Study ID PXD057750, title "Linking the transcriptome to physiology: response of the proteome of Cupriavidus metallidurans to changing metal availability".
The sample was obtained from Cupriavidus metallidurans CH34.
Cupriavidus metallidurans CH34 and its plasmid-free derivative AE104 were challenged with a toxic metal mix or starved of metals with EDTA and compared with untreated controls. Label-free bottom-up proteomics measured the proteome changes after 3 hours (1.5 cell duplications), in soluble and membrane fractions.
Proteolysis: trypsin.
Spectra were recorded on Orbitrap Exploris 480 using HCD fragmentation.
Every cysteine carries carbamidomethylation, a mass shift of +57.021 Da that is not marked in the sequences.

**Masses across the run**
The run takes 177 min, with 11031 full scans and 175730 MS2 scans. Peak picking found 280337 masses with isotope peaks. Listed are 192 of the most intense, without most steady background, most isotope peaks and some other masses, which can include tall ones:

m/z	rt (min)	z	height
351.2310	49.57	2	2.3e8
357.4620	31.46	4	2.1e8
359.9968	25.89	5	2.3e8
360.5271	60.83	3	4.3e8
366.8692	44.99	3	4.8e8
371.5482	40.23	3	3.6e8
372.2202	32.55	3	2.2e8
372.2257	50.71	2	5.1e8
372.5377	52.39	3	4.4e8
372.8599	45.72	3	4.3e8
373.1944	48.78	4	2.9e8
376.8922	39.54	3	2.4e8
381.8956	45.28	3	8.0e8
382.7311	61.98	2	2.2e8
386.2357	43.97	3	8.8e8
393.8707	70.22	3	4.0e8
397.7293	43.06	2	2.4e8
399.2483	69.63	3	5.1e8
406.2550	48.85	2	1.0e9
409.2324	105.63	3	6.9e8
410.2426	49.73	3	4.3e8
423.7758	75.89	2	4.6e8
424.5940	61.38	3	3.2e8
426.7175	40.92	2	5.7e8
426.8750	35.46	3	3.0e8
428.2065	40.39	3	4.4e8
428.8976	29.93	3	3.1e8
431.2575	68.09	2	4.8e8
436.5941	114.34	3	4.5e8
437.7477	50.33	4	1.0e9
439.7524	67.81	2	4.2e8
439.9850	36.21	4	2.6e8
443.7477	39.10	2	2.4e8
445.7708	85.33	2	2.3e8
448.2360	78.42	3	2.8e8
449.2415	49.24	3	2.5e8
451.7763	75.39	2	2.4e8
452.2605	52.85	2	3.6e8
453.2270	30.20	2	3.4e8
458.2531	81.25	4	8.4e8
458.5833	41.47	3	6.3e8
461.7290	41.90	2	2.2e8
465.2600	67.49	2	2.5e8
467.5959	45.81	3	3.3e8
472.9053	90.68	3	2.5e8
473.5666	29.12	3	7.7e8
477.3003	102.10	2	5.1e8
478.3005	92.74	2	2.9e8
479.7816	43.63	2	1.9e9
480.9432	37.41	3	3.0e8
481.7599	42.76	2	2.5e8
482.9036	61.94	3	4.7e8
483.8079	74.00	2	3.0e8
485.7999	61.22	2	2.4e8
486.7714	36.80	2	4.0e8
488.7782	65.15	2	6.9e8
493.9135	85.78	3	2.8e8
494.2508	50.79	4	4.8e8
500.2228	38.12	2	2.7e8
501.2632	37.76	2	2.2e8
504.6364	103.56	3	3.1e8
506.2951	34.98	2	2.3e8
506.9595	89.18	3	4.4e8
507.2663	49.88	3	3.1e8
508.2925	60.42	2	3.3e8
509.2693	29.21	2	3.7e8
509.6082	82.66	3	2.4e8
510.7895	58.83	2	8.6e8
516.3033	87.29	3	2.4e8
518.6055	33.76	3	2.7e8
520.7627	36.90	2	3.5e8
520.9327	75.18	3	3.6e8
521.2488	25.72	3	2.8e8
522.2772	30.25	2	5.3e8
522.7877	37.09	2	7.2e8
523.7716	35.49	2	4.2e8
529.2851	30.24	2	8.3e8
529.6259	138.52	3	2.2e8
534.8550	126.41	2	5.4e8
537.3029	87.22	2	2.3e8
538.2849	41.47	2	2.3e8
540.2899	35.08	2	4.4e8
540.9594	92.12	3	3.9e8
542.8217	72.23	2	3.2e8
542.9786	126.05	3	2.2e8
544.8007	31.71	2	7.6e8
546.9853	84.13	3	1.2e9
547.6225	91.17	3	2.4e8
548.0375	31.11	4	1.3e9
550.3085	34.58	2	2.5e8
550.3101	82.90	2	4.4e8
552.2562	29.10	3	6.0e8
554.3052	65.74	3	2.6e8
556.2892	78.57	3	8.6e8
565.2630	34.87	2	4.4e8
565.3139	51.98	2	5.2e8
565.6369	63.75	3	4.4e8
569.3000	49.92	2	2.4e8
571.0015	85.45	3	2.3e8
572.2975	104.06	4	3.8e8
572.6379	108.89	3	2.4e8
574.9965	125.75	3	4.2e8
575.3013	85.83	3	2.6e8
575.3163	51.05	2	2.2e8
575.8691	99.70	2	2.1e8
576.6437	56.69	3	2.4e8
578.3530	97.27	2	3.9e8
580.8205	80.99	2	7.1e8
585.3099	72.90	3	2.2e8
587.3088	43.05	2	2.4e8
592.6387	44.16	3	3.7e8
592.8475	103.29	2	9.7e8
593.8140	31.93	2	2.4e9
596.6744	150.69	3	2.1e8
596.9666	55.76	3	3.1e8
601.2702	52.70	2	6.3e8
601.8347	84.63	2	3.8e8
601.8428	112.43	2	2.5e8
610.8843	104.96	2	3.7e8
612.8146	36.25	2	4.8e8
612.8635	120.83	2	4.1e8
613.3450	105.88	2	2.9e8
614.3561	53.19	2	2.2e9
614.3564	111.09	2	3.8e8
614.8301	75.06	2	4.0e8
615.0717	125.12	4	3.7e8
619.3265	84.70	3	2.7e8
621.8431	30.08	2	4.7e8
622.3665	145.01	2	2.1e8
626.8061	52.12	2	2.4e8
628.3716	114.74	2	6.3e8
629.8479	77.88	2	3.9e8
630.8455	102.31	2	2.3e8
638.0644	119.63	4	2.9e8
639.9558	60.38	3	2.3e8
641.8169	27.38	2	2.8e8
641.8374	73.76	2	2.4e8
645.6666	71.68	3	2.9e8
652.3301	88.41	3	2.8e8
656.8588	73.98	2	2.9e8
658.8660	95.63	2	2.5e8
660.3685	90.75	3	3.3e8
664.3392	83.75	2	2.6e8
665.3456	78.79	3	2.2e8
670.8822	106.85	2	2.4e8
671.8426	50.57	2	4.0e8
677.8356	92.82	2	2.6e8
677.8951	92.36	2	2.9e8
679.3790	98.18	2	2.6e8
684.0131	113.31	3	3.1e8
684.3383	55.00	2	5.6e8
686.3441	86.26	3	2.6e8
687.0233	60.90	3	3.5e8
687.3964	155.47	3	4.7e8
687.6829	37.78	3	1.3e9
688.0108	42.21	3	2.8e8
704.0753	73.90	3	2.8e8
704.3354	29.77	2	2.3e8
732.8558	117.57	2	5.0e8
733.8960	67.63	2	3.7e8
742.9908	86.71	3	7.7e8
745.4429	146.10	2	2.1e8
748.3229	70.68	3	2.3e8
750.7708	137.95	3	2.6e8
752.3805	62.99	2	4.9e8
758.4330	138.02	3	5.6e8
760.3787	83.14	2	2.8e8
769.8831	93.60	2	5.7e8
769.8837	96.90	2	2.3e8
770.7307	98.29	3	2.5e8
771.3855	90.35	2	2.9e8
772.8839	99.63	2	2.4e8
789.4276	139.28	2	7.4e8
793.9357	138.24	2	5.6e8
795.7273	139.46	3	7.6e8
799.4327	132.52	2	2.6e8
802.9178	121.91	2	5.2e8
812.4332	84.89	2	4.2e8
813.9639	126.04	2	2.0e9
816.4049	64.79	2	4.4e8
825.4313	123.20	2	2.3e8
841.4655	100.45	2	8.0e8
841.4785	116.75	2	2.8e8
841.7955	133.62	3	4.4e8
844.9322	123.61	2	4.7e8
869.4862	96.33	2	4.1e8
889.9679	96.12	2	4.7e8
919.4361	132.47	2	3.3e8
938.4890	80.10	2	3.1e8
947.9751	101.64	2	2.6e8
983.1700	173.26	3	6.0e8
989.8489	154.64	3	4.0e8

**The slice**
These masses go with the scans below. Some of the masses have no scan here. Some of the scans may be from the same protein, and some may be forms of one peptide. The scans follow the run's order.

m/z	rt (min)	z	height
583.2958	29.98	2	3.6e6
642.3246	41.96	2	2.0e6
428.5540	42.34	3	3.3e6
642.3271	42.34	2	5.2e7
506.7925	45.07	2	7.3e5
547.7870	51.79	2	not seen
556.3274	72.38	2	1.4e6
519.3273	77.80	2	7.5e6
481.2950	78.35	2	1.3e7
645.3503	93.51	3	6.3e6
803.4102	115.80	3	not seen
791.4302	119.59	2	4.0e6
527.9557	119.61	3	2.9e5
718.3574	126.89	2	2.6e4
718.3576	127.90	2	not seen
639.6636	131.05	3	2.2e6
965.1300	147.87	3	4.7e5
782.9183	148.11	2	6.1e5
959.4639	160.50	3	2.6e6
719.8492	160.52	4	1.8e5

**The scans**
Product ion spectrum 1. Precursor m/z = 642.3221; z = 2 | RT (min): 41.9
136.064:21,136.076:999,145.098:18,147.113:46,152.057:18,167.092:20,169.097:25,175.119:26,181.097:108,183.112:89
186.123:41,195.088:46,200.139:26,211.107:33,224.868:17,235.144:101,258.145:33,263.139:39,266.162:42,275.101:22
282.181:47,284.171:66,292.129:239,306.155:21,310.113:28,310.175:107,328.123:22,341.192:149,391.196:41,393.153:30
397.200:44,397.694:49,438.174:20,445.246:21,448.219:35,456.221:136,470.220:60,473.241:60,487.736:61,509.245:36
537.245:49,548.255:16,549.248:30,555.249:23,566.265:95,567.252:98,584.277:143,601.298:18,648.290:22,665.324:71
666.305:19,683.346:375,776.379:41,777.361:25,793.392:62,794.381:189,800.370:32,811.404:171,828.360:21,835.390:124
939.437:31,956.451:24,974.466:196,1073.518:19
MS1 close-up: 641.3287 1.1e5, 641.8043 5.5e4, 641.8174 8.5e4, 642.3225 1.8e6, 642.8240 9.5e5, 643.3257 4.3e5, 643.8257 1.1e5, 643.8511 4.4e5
Rank 1: (pyro)-QVVYQVQDGHK (secure)
Source protein: DEAD-box ATP-dependent RNA helicase RhpA (rhlE, Q1LK67)
Explained peaks:
136.08  imm(Y)
147.11  y1
167.09  int GH-CO
183.11  a2
195.09  int GH
211.11  b2
235.14  int VY-CO
263.14  int VY
266.16  y2-H2O
282.18  a3
284.17  y2
292.13  int YQ
310.11  int DGH
310.18  b3
341.19  y3
391.20  int VYQ
397.20  y7-H2O²⁺
397.69  y7-NH3²⁺
438.17  int QDGH
445.25  a4
456.22  y4
473.24  b4
487.74  y8²⁺
566.27  y5-H2O
567.25  y5-NH3
584.28  y5
601.30  b5
683.35  y6
793.39  y7-H2O
794.38  y7-NH3
811.40  y7
956.45  y8-H2O
974.47  y8

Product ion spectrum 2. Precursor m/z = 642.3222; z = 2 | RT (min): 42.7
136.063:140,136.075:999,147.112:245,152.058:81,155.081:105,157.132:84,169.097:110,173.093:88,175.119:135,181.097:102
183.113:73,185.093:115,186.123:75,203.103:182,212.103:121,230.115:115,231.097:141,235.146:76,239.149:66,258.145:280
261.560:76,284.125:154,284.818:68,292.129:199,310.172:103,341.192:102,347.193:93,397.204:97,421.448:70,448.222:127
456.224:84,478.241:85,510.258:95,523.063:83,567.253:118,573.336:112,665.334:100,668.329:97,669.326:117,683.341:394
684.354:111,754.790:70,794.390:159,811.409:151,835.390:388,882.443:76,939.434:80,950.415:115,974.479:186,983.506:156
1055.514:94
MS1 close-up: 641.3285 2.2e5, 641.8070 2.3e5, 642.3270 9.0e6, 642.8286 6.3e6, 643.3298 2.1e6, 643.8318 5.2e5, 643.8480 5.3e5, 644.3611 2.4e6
Same precursor as scan 1. The peaks in common include scan 1's b3, y1, y3, y4, y6, y7 and y8.
Rank 1: (pyro)-QVVYQVQDGHK (secure)
Source protein: DEAD-box ATP-dependent RNA helicase RhpA (rhlE, Q1LK67)
Explained peaks:
136.08  imm(Y)
147.11  y1
183.11  a2
284.13  y5-NH3²⁺
292.13  int YQ
310.17  b3
341.19  y3
397.20  y7-H2O²⁺
456.22  y4
567.25  y5-NH3
665.33  y6-H2O
683.34  y6
794.39  y7-NH3
811.41  y7
974.48  y8
1055.51  y9-H2O

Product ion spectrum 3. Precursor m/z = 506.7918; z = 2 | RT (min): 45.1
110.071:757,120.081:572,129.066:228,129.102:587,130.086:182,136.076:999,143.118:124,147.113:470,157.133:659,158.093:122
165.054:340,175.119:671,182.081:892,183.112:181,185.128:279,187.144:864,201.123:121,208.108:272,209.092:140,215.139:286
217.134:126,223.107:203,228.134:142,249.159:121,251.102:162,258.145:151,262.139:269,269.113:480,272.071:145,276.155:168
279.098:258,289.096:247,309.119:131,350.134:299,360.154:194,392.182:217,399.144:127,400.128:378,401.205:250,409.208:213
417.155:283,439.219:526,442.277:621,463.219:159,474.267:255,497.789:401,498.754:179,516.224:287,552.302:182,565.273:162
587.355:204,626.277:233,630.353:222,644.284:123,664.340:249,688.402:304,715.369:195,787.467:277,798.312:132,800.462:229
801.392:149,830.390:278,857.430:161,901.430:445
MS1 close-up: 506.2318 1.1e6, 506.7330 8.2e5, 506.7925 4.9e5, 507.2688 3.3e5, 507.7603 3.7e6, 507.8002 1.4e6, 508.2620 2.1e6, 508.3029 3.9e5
Rank 1: QPVTIEVAR (probable)
Source protein: DEAD-box ATP-dependent RNA helicase RhpA (rhlE, Q1LK67)
Explained peaks:
158.09  y1-NH3
175.12  y1
208.11  b2-H2O
209.09  b2-NH3
409.21  b4-NH3
474.27  y4
497.79  parent-H2O²⁺
587.36  y5
688.40  y6
787.47  y7
Likely interfering peptide: IADYIYEK (2+), giving y1 147.11, b2 185.13, y2 276.16, y3 439.22, b4 463.22, y4 552.30, y5 715.37, y6 830.39, y7 901.43

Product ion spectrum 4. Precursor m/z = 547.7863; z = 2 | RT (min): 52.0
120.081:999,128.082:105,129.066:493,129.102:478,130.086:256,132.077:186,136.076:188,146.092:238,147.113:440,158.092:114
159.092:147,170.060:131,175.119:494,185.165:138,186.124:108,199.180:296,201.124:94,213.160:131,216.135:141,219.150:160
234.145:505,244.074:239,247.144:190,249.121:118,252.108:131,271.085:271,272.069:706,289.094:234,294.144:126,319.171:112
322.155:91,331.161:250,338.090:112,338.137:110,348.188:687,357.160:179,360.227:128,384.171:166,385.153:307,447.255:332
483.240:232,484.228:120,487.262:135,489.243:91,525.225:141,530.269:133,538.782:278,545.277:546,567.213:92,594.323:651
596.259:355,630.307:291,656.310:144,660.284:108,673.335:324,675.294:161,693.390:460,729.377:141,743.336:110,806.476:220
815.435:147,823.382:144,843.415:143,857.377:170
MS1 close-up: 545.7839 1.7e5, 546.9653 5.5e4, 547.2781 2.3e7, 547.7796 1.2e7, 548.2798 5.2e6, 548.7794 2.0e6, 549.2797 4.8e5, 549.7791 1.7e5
Rank 1: QCIVFVNSK (secure)
Source protein: DEAD-box ATP-dependent RNA helicase RhpA (rhlE, Q1LK67)
Explained peaks:
120.08  imm(F)
129.10  y1-H2O
130.09  y1-NH3
147.11  y1
185.17  int IV-CO
213.16  int IV
216.14  y2-H2O
219.15  int VF-CO
234.15  y2
247.14  int VF
271.09  b2-H2O
272.07  b2-NH3
289.09  b2
331.16  y3-NH3
348.19  y3
360.23  int IVF
384.17  b3-H2O
385.15  b3-NH3
447.26  y4
483.24  b4-H2O
538.78  parent-H2O²⁺
594.32  y5
630.31  b5-H2O
693.39  y6
729.38  b6-H2O
806.48  y7
843.42  b7-H2O
Likely interfering peptide: HNCLAFNLQGGQQR (3+), giving y1 175.12, b2 252.11, b4 525.23, y5 545.28, b5 596.26, y6 673.34, b7 857.38

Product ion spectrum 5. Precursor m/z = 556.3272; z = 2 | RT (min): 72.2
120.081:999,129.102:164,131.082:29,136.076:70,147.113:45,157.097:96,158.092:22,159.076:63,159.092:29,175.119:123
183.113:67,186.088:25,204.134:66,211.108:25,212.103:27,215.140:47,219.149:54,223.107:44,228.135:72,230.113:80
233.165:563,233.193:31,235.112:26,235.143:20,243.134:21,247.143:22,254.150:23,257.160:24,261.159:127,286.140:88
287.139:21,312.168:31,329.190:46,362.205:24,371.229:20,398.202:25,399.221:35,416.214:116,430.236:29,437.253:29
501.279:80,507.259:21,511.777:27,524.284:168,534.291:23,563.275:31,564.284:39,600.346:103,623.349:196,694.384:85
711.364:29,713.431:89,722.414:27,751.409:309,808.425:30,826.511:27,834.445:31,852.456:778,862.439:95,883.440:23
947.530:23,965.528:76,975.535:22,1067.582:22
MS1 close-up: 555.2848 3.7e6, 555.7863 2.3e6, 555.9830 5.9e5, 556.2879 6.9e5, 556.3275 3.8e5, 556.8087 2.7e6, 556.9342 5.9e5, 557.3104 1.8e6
Rank 1: GVEILVATPGR (secure)
Source protein: DEAD-box ATP-dependent RNA helicase RhpA (rhlE, Q1LK67)
Explained peaks:
129.10  a2
157.10  b2
158.09  y1-NH3
175.12  y1
286.14  b3
312.17  y3-NH3
329.19  y3
371.23  a4
399.22  b4
430.24  y4
501.28  y5
600.35  y6
713.43  y7
826.51  y8
Likely interfering peptide: FLTGAVSYVR (2+), giving b2 261.16, b3 362.21, y3 437.25, y4 524.28, y5 623.35, y6 694.38, y7 751.41, y8 852.46

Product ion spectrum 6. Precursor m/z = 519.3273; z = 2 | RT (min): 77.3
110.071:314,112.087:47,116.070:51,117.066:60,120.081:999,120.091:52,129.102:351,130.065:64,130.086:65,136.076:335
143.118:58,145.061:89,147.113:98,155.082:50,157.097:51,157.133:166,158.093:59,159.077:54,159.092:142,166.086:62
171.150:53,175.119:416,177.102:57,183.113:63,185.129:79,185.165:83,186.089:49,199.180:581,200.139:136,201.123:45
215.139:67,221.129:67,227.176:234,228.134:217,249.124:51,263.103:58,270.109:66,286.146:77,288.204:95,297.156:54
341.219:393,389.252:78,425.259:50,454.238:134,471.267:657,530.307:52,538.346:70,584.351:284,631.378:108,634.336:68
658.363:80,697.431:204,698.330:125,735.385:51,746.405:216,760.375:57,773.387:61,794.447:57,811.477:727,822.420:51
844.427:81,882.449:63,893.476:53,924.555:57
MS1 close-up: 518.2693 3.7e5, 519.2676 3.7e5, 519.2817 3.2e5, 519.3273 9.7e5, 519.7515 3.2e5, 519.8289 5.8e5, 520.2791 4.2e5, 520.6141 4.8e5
Rank 1: IINLLPAQR (secure)
Source protein: DEAD-box ATP-dependent RNA helicase RhpA (rhlE, Q1LK67)
Explained peaks:
112.09  imm(R-NH3)
158.09  y1-NH3
175.12  y1
199.18  a2
200.14  int IN-CO
227.18  b2
228.13  int IN
297.16  int PAQ
341.22  b3
454.24  y4-NH3
471.27  y4
584.35  y5
697.43  y6
794.45  y7-NH3
811.48  y7
924.56  y8
Likely interfering peptide: SGFDLELTR (2+), giving b2 145.06, y3 389.25, y5 631.38, y6 746.41, y7 893.48

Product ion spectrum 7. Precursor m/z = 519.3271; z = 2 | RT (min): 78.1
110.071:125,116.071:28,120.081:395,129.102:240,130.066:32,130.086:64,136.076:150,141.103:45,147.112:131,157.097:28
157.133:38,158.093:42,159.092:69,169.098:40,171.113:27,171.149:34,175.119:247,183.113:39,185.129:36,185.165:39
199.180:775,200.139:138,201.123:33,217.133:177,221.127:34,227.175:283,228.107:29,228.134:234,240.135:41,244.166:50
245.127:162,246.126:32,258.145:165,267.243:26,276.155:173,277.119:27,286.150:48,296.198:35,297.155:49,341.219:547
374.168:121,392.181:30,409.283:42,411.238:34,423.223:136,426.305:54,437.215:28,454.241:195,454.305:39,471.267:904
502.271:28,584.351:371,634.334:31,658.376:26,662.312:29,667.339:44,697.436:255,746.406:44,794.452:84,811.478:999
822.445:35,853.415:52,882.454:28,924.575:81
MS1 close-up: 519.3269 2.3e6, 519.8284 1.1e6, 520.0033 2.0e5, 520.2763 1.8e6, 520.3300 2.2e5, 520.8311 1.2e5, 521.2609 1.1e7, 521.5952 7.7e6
The same precursor as scan 6. The peaks in common include that scan's b2, b3, y1, y4, y5, y6 and y7.
Rank 1: IINLLPAQR (secure)
Source protein: DEAD-box ATP-dependent RNA helicase RhpA (rhlE, Q1LK67)
Explained peaks:
141.10  int PA-CO
158.09  y1-NH3
169.10  int PA
175.12  y1
199.18  a2
200.14  int IN-CO
227.18  b2
228.13  int IN
286.15  y2-NH3
297.16  int PAQ
341.22  b3
426.31  a4
454.24  y4-NH3
454.31  b4
471.27  y4
584.35  y5
697.44  y6
794.45  y7-NH3
811.48  y7

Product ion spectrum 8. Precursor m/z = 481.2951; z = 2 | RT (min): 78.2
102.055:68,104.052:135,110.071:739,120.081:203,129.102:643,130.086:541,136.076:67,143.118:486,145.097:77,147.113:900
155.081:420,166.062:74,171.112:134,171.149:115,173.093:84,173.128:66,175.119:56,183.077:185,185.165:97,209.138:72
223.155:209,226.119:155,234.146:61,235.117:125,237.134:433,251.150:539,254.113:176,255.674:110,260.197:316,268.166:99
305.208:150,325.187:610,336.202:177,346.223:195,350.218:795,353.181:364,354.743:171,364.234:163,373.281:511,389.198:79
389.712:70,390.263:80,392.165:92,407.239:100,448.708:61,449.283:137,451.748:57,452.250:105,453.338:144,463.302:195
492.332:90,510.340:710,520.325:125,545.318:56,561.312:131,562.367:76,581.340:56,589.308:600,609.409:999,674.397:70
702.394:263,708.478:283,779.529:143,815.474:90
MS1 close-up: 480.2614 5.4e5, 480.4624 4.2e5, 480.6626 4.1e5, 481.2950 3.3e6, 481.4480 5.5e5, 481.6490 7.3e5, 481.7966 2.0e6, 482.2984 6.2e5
Rank 1: (pyro)-QAAVVHLLK (secure)
Source protein: DEAD-box ATP-dependent RNA helicase RhpA (rhlE, Q1LK67)
Explained peaks:
110.07  imm(H)
129.10  y1-H2O
130.09  y1-NH3
143.12  int AV-CO
147.11  y1
155.08  a2
171.11  int AV
183.08  b2
209.14  int VH-CO
223.16  int HL-CO
226.12  a3
237.13  int VH
251.15  int HL
254.11  b3
255.67  y4²⁺
260.20  y2
305.21  y5²⁺
325.19  a4
336.20  int VVH
350.22  int VHL
353.18  b4
354.74  y6²⁺
364.23  int HLL
373.28  y3
390.26  y7²⁺
407.24  int AVVH
452.25  b5
463.30  int VHLL
492.33  y4-H2O
510.34  y4
561.31  a6
589.31  b6
609.41  y5
674.40  a7
702.39  b7
708.48  y6
815.47  b8

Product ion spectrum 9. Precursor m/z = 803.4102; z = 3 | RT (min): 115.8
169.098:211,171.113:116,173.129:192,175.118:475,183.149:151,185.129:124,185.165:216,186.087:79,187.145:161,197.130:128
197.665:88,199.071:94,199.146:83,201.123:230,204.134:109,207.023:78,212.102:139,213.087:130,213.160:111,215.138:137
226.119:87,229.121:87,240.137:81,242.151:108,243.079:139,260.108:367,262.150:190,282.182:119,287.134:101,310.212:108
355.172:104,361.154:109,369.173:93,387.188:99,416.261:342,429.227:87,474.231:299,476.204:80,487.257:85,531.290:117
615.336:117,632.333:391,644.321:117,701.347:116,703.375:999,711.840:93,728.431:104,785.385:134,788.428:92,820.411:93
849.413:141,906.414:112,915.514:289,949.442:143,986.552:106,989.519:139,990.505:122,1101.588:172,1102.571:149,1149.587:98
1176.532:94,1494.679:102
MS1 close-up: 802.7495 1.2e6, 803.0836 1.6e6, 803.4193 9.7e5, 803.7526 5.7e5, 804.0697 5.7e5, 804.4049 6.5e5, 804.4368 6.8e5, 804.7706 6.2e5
Rank 1: MQTLDGFKN(deam)GTIDALVATDVAAR (probable)
Source protein: DEAD-box ATP-dependent RNA helicase RhpA (rhlE, Q1LK67)
Explained peaks:
171.11  int VA
175.12  y1
185.13  int AL
185.17  int LV-CO
187.15  int TL-CO
197.13  int TL-H2O
213.16  int LV
215.14  int TL
242.15  int VAA
243.08  b2-NH3
260.11  b2
361.15  b3
387.19  int TLDG
416.26  y4
474.23  b4
531.29  y5
632.33  y6
703.38  y7
711.84  b13²⁺
915.51  y9
986.55  y10
1101.59  y11
1176.53  b11-H2O

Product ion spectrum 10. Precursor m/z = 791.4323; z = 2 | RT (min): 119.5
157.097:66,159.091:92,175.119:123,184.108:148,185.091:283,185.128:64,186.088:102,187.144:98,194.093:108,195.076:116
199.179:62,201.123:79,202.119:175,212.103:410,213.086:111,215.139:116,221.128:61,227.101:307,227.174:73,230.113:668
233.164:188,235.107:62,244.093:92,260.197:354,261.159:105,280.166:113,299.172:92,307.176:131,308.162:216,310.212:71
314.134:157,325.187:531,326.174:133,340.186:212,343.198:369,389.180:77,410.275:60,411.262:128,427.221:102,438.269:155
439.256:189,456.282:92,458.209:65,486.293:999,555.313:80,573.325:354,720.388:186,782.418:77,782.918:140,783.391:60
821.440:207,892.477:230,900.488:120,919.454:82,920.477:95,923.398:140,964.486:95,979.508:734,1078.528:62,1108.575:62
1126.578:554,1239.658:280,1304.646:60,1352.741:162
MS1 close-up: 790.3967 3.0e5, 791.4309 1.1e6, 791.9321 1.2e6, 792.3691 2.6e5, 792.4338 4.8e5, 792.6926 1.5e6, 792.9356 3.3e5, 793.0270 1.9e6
Rank 1: QTLLFSATFSPEIK (secure)
Source protein: DEAD-box ATP-dependent RNA helicase RhpA (rhlE, Q1LK67)
Explained peaks:
157.10  int SP-CO
185.09  int SP
187.14  int TL-CO
199.18  int LL-CO
202.12  a2
212.10  b2-H2O
213.09  b2-NH3
215.14  int TL
227.10  int PE
227.17  int LL
230.11  b2
233.16  int LF-CO
235.11  int FS
260.20  y2
261.16  int LF
314.13  int SPE
325.19  b3-H2O
326.17  b3-NH3
340.19  int PEI
343.20  b3
427.22  int SPEI
438.27  b4-H2O
439.26  b4-NH3
456.28  b4
486.29  y4
555.31  y5-H2O
573.33  y5
720.39  y6
782.42  parent-H2O²⁺
782.92  parent-NH3²⁺
821.44  y7
892.48  y8
979.51  y9
1108.58  y10-H2O
1126.58  y10
1239.66  y11
1304.65  b12-H2O
1352.74  y12

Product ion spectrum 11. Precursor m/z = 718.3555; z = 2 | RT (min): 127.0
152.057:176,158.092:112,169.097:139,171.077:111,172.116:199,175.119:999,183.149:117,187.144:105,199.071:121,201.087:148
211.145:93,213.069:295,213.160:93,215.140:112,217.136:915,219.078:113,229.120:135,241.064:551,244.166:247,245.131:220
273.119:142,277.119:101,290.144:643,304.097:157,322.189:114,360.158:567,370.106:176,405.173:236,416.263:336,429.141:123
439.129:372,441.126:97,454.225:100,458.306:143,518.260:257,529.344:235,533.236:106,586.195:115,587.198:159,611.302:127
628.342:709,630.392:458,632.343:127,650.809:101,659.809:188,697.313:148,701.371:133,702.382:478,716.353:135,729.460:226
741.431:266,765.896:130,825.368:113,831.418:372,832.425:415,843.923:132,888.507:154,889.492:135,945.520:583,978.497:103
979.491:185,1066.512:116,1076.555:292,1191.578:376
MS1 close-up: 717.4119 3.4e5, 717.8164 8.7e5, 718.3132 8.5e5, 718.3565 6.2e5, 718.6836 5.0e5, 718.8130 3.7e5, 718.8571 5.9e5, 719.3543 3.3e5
Rank 1: MLDMGFLPDLQR (secure)
Source protein: DEAD-box ATP-dependent RNA helicase RhpA (rhlE, Q1LK67)
Explained peaks:
158.09  y1-NH3
175.12  y1
217.14  a2
245.13  b2
304.10  int DMG
360.16  b3
416.26  y3
628.34  y5
741.43  y6
888.51  y7
945.52  y8
1076.56  y9
1191.58  y10

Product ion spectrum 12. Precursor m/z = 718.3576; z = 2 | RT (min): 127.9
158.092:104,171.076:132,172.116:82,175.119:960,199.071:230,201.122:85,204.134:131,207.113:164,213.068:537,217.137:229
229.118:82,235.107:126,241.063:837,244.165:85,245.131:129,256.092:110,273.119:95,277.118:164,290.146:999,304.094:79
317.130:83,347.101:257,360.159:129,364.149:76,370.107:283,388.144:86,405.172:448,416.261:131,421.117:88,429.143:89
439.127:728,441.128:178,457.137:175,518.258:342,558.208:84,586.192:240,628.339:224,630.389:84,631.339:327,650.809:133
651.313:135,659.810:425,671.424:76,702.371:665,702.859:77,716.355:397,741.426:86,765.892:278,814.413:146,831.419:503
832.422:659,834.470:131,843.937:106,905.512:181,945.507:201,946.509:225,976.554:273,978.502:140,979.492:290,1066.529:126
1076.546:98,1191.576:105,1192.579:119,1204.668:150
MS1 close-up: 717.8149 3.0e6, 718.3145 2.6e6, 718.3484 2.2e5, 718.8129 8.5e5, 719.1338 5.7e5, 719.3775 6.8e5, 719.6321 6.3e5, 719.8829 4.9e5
The same precursor as scan 11. Recurring here: that scan's b3, y1, y3, y5, y6, y8, y9 and y10.
Rank 1: MLDMGFLPDLQR (secure)
Source protein: DEAD-box ATP-dependent RNA helicase RhpA (rhlE, Q1LK67)
Explained peaks:
158.09  y1-NH3
175.12  y1
217.14  a2
245.13  b2
360.16  b3
416.26  y3
628.34  y5
741.43  y6
945.51  y8
946.51  y8+i
1076.55  y9
1191.58  y10
1192.58  y10+i

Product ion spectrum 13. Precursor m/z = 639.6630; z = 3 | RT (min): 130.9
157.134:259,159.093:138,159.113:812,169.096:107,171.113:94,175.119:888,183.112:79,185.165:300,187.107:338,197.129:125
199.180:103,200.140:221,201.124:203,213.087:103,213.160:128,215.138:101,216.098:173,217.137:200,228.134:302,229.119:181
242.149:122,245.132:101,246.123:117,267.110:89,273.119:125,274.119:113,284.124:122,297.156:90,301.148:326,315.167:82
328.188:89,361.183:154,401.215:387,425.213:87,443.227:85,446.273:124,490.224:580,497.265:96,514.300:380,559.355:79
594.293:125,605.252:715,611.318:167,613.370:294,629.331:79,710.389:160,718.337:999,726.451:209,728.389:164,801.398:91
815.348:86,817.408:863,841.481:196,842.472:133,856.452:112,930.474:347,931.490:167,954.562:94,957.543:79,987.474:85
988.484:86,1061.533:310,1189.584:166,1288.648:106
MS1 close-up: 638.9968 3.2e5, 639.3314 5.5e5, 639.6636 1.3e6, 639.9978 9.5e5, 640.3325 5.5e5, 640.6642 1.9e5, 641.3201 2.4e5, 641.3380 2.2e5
Rank 1: SVNLSQVQMLVLDEADR (secure)
Source protein: DEAD-box ATP-dependent RNA helicase RhpA (rhlE, Q1LK67)
Explained peaks:
159.11  a2
169.10  b2-H2O
175.12  y1
183.11  int LS-H2O
185.17  int LV-CO
187.11  b2
200.14  int NL-CO
201.12  int LS
213.16  int LV
216.10  int SQ
217.14  int ML-CO
228.13  int NL
229.12  int LD
245.13  int ML
273.12  y2-NH3
284.12  b3-NH3
297.16  int NLS-H2O
301.15  b3
315.17  int NLS
328.19  int VLD
361.18  y3
443.23  int NLSQ
490.22  y4
605.25  y5
611.32  b6-H2O
629.33  b6
710.39  b7-H2O
718.34  y6
728.39  b7
817.41  y7
856.45  b8
930.47  y8
987.47  b9
988.48  b9+i
1061.53  y9
1189.58  y10
1288.65  y11

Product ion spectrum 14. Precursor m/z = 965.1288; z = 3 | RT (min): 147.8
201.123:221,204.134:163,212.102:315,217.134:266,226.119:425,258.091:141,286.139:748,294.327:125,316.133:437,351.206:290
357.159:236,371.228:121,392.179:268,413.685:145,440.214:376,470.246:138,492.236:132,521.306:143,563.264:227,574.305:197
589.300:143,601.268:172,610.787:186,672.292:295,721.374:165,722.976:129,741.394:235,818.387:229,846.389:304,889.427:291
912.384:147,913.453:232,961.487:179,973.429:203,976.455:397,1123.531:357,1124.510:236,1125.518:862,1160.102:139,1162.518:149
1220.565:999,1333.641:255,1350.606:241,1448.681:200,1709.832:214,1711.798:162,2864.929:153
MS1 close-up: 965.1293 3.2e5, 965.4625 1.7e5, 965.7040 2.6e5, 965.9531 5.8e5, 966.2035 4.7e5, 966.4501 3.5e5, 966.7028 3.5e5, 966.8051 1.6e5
Rank 1: GLDIPAM(ox)PCVINFDLPFSAEDYVHR picked at isotope +1 (probable)
Source protein: DEAD-box ATP-dependent RNA helicase RhpA (rhlE, Q1LK67)
Explained peaks:
286.14  b3
316.13  int PAM(ox)
357.16  int PCV
470.25  int PCVI
574.31  y4
610.79  y10²⁺
818.39  y6
846.39  y14-H2O²⁺
889.43  y7
961.49  y16²⁺
976.46  y8
1123.53  y9
1220.57  y10
1333.64  y11
1350.61  b24-H2O²⁺
1448.68  y12

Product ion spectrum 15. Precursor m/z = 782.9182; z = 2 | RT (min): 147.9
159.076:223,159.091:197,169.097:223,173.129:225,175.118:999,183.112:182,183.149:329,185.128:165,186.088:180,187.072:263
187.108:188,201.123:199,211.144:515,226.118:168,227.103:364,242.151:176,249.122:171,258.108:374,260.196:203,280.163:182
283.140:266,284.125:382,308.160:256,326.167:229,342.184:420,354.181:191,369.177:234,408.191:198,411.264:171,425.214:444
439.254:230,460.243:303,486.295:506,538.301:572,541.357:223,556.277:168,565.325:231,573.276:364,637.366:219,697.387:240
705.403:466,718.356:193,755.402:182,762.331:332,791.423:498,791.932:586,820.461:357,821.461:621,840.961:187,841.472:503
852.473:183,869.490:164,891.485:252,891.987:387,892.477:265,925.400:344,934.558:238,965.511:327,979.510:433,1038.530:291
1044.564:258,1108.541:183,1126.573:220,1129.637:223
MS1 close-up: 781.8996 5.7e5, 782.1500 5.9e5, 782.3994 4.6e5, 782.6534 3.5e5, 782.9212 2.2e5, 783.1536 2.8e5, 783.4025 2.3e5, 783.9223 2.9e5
Relative to scan 10, the neutral mass is about 17.03 Da lighter. Shared peaks include scan 10's y2, y4, y8, y9 and y10. Shifted by that mass: scan 10's b3 to 326.17, b4 to 439.25.
Rank 1: (pyro)-QTLLFSATFSPEIK (probable)
Source protein: DEAD-box ATP-dependent RNA helicase RhpA (rhlE, Q1LK67)
Explained peaks:
260.20  y2
308.16  b3-H2O
326.17  b3
439.25  b4
486.30  y4
892.48  y8
979.51  y9
1126.57  y10

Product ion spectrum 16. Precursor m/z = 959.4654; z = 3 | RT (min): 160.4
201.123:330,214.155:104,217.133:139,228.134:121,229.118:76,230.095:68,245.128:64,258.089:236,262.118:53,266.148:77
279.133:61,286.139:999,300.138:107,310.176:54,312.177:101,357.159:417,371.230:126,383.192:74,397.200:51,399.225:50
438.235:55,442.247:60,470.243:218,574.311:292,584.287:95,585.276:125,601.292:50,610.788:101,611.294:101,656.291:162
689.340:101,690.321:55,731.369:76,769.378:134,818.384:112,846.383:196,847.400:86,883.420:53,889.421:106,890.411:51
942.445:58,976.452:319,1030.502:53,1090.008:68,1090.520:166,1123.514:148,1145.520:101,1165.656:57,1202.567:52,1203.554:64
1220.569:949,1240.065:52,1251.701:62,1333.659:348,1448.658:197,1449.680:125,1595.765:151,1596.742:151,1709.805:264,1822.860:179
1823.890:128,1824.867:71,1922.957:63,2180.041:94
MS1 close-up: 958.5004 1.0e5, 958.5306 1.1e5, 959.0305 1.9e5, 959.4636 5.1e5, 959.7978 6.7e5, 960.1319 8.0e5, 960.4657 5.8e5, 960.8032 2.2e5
Rank 1: GLDIPAMPCVINFDLPFSAEDYVHR (secure)
Source protein: DEAD-box ATP-dependent RNA helicase RhpA (rhlE, Q1LK67)
Explained peaks:
201.12  int LD-CO
217.13  int PF-CO
228.13  int IN
229.12  int LD
230.10  int PC-CO
245.13  int PF
258.09  int PC
262.12  int NF
286.14  b3
300.14  int PAM
312.18  y2
357.16  int PCV
371.23  a4
399.23  b4
470.24  int PCVI
574.31  y4
584.29  int PCVIN
610.79  y10²⁺
611.29  y10²⁺+i
656.29  int PAMPCV
689.34  y5
818.38  y6
846.38  y14-H2O²⁺
889.42  y7
976.45  y8
1090.01  y18²⁺
1123.51  y9
1202.57  y10-H2O
1203.55  y10-NH3
1220.57  y10
1333.66  y11
1448.66  y12
1595.77  y13
1709.81  y14
1822.86  y15

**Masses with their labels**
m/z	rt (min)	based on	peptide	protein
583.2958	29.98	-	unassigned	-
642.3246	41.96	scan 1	(pyro)-QVVYQVQDGHK	rhlE
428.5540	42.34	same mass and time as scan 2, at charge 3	(pyro)-QVVYQVQDGHK	rhlE
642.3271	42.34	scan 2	(pyro)-QVVYQVQDGHK	rhlE
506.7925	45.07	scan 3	QPVTIEVAR	rhlE
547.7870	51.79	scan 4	QCIVFVNSK	rhlE
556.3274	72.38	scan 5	GVEILVATPGR	rhlE
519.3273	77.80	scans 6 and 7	IINLLPAQR	rhlE
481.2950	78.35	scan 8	(pyro)-QAAVVHLLK	rhlE
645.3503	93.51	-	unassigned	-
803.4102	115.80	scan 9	MQTLDGFKN(deam)GTIDALVATDVAAR	rhlE
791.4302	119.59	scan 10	QTLLFSATFSPEIK	rhlE
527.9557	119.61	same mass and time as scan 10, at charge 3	QTLLFSATFSPEIK	rhlE
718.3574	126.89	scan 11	MLDMGFLPDLQR	rhlE
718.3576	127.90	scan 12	MLDMGFLPDLQR	rhlE
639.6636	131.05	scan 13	SVNLSQVQMLVLDEADR	rhlE
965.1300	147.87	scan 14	GLDIPAM(ox)PCVINFDLPFSAEDYVHR picked at isotope +1	rhlE
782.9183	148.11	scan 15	(pyro)-QTLLFSATFSPEIK	rhlE
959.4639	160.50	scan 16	GLDIPAMPCVINFDLPFSAEDYVHR	rhlE
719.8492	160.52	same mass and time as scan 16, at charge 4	GLDIPAMPCVINFDLPFSAEDYVHR	rhlE

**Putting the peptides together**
- Scans 1, 2, 3, 4, 5, 6, 7, 8, 9, 10, 11, 12, 13, 14, 15 and 16: 11 peptides of DEAD-box ATP-dependent RNA helicase RhpA (rhlE, Q1LK67). These scans cover residues 199-209, 218-269, 278-286, 296-315, 325-333 and 363-410 of its 556 residues.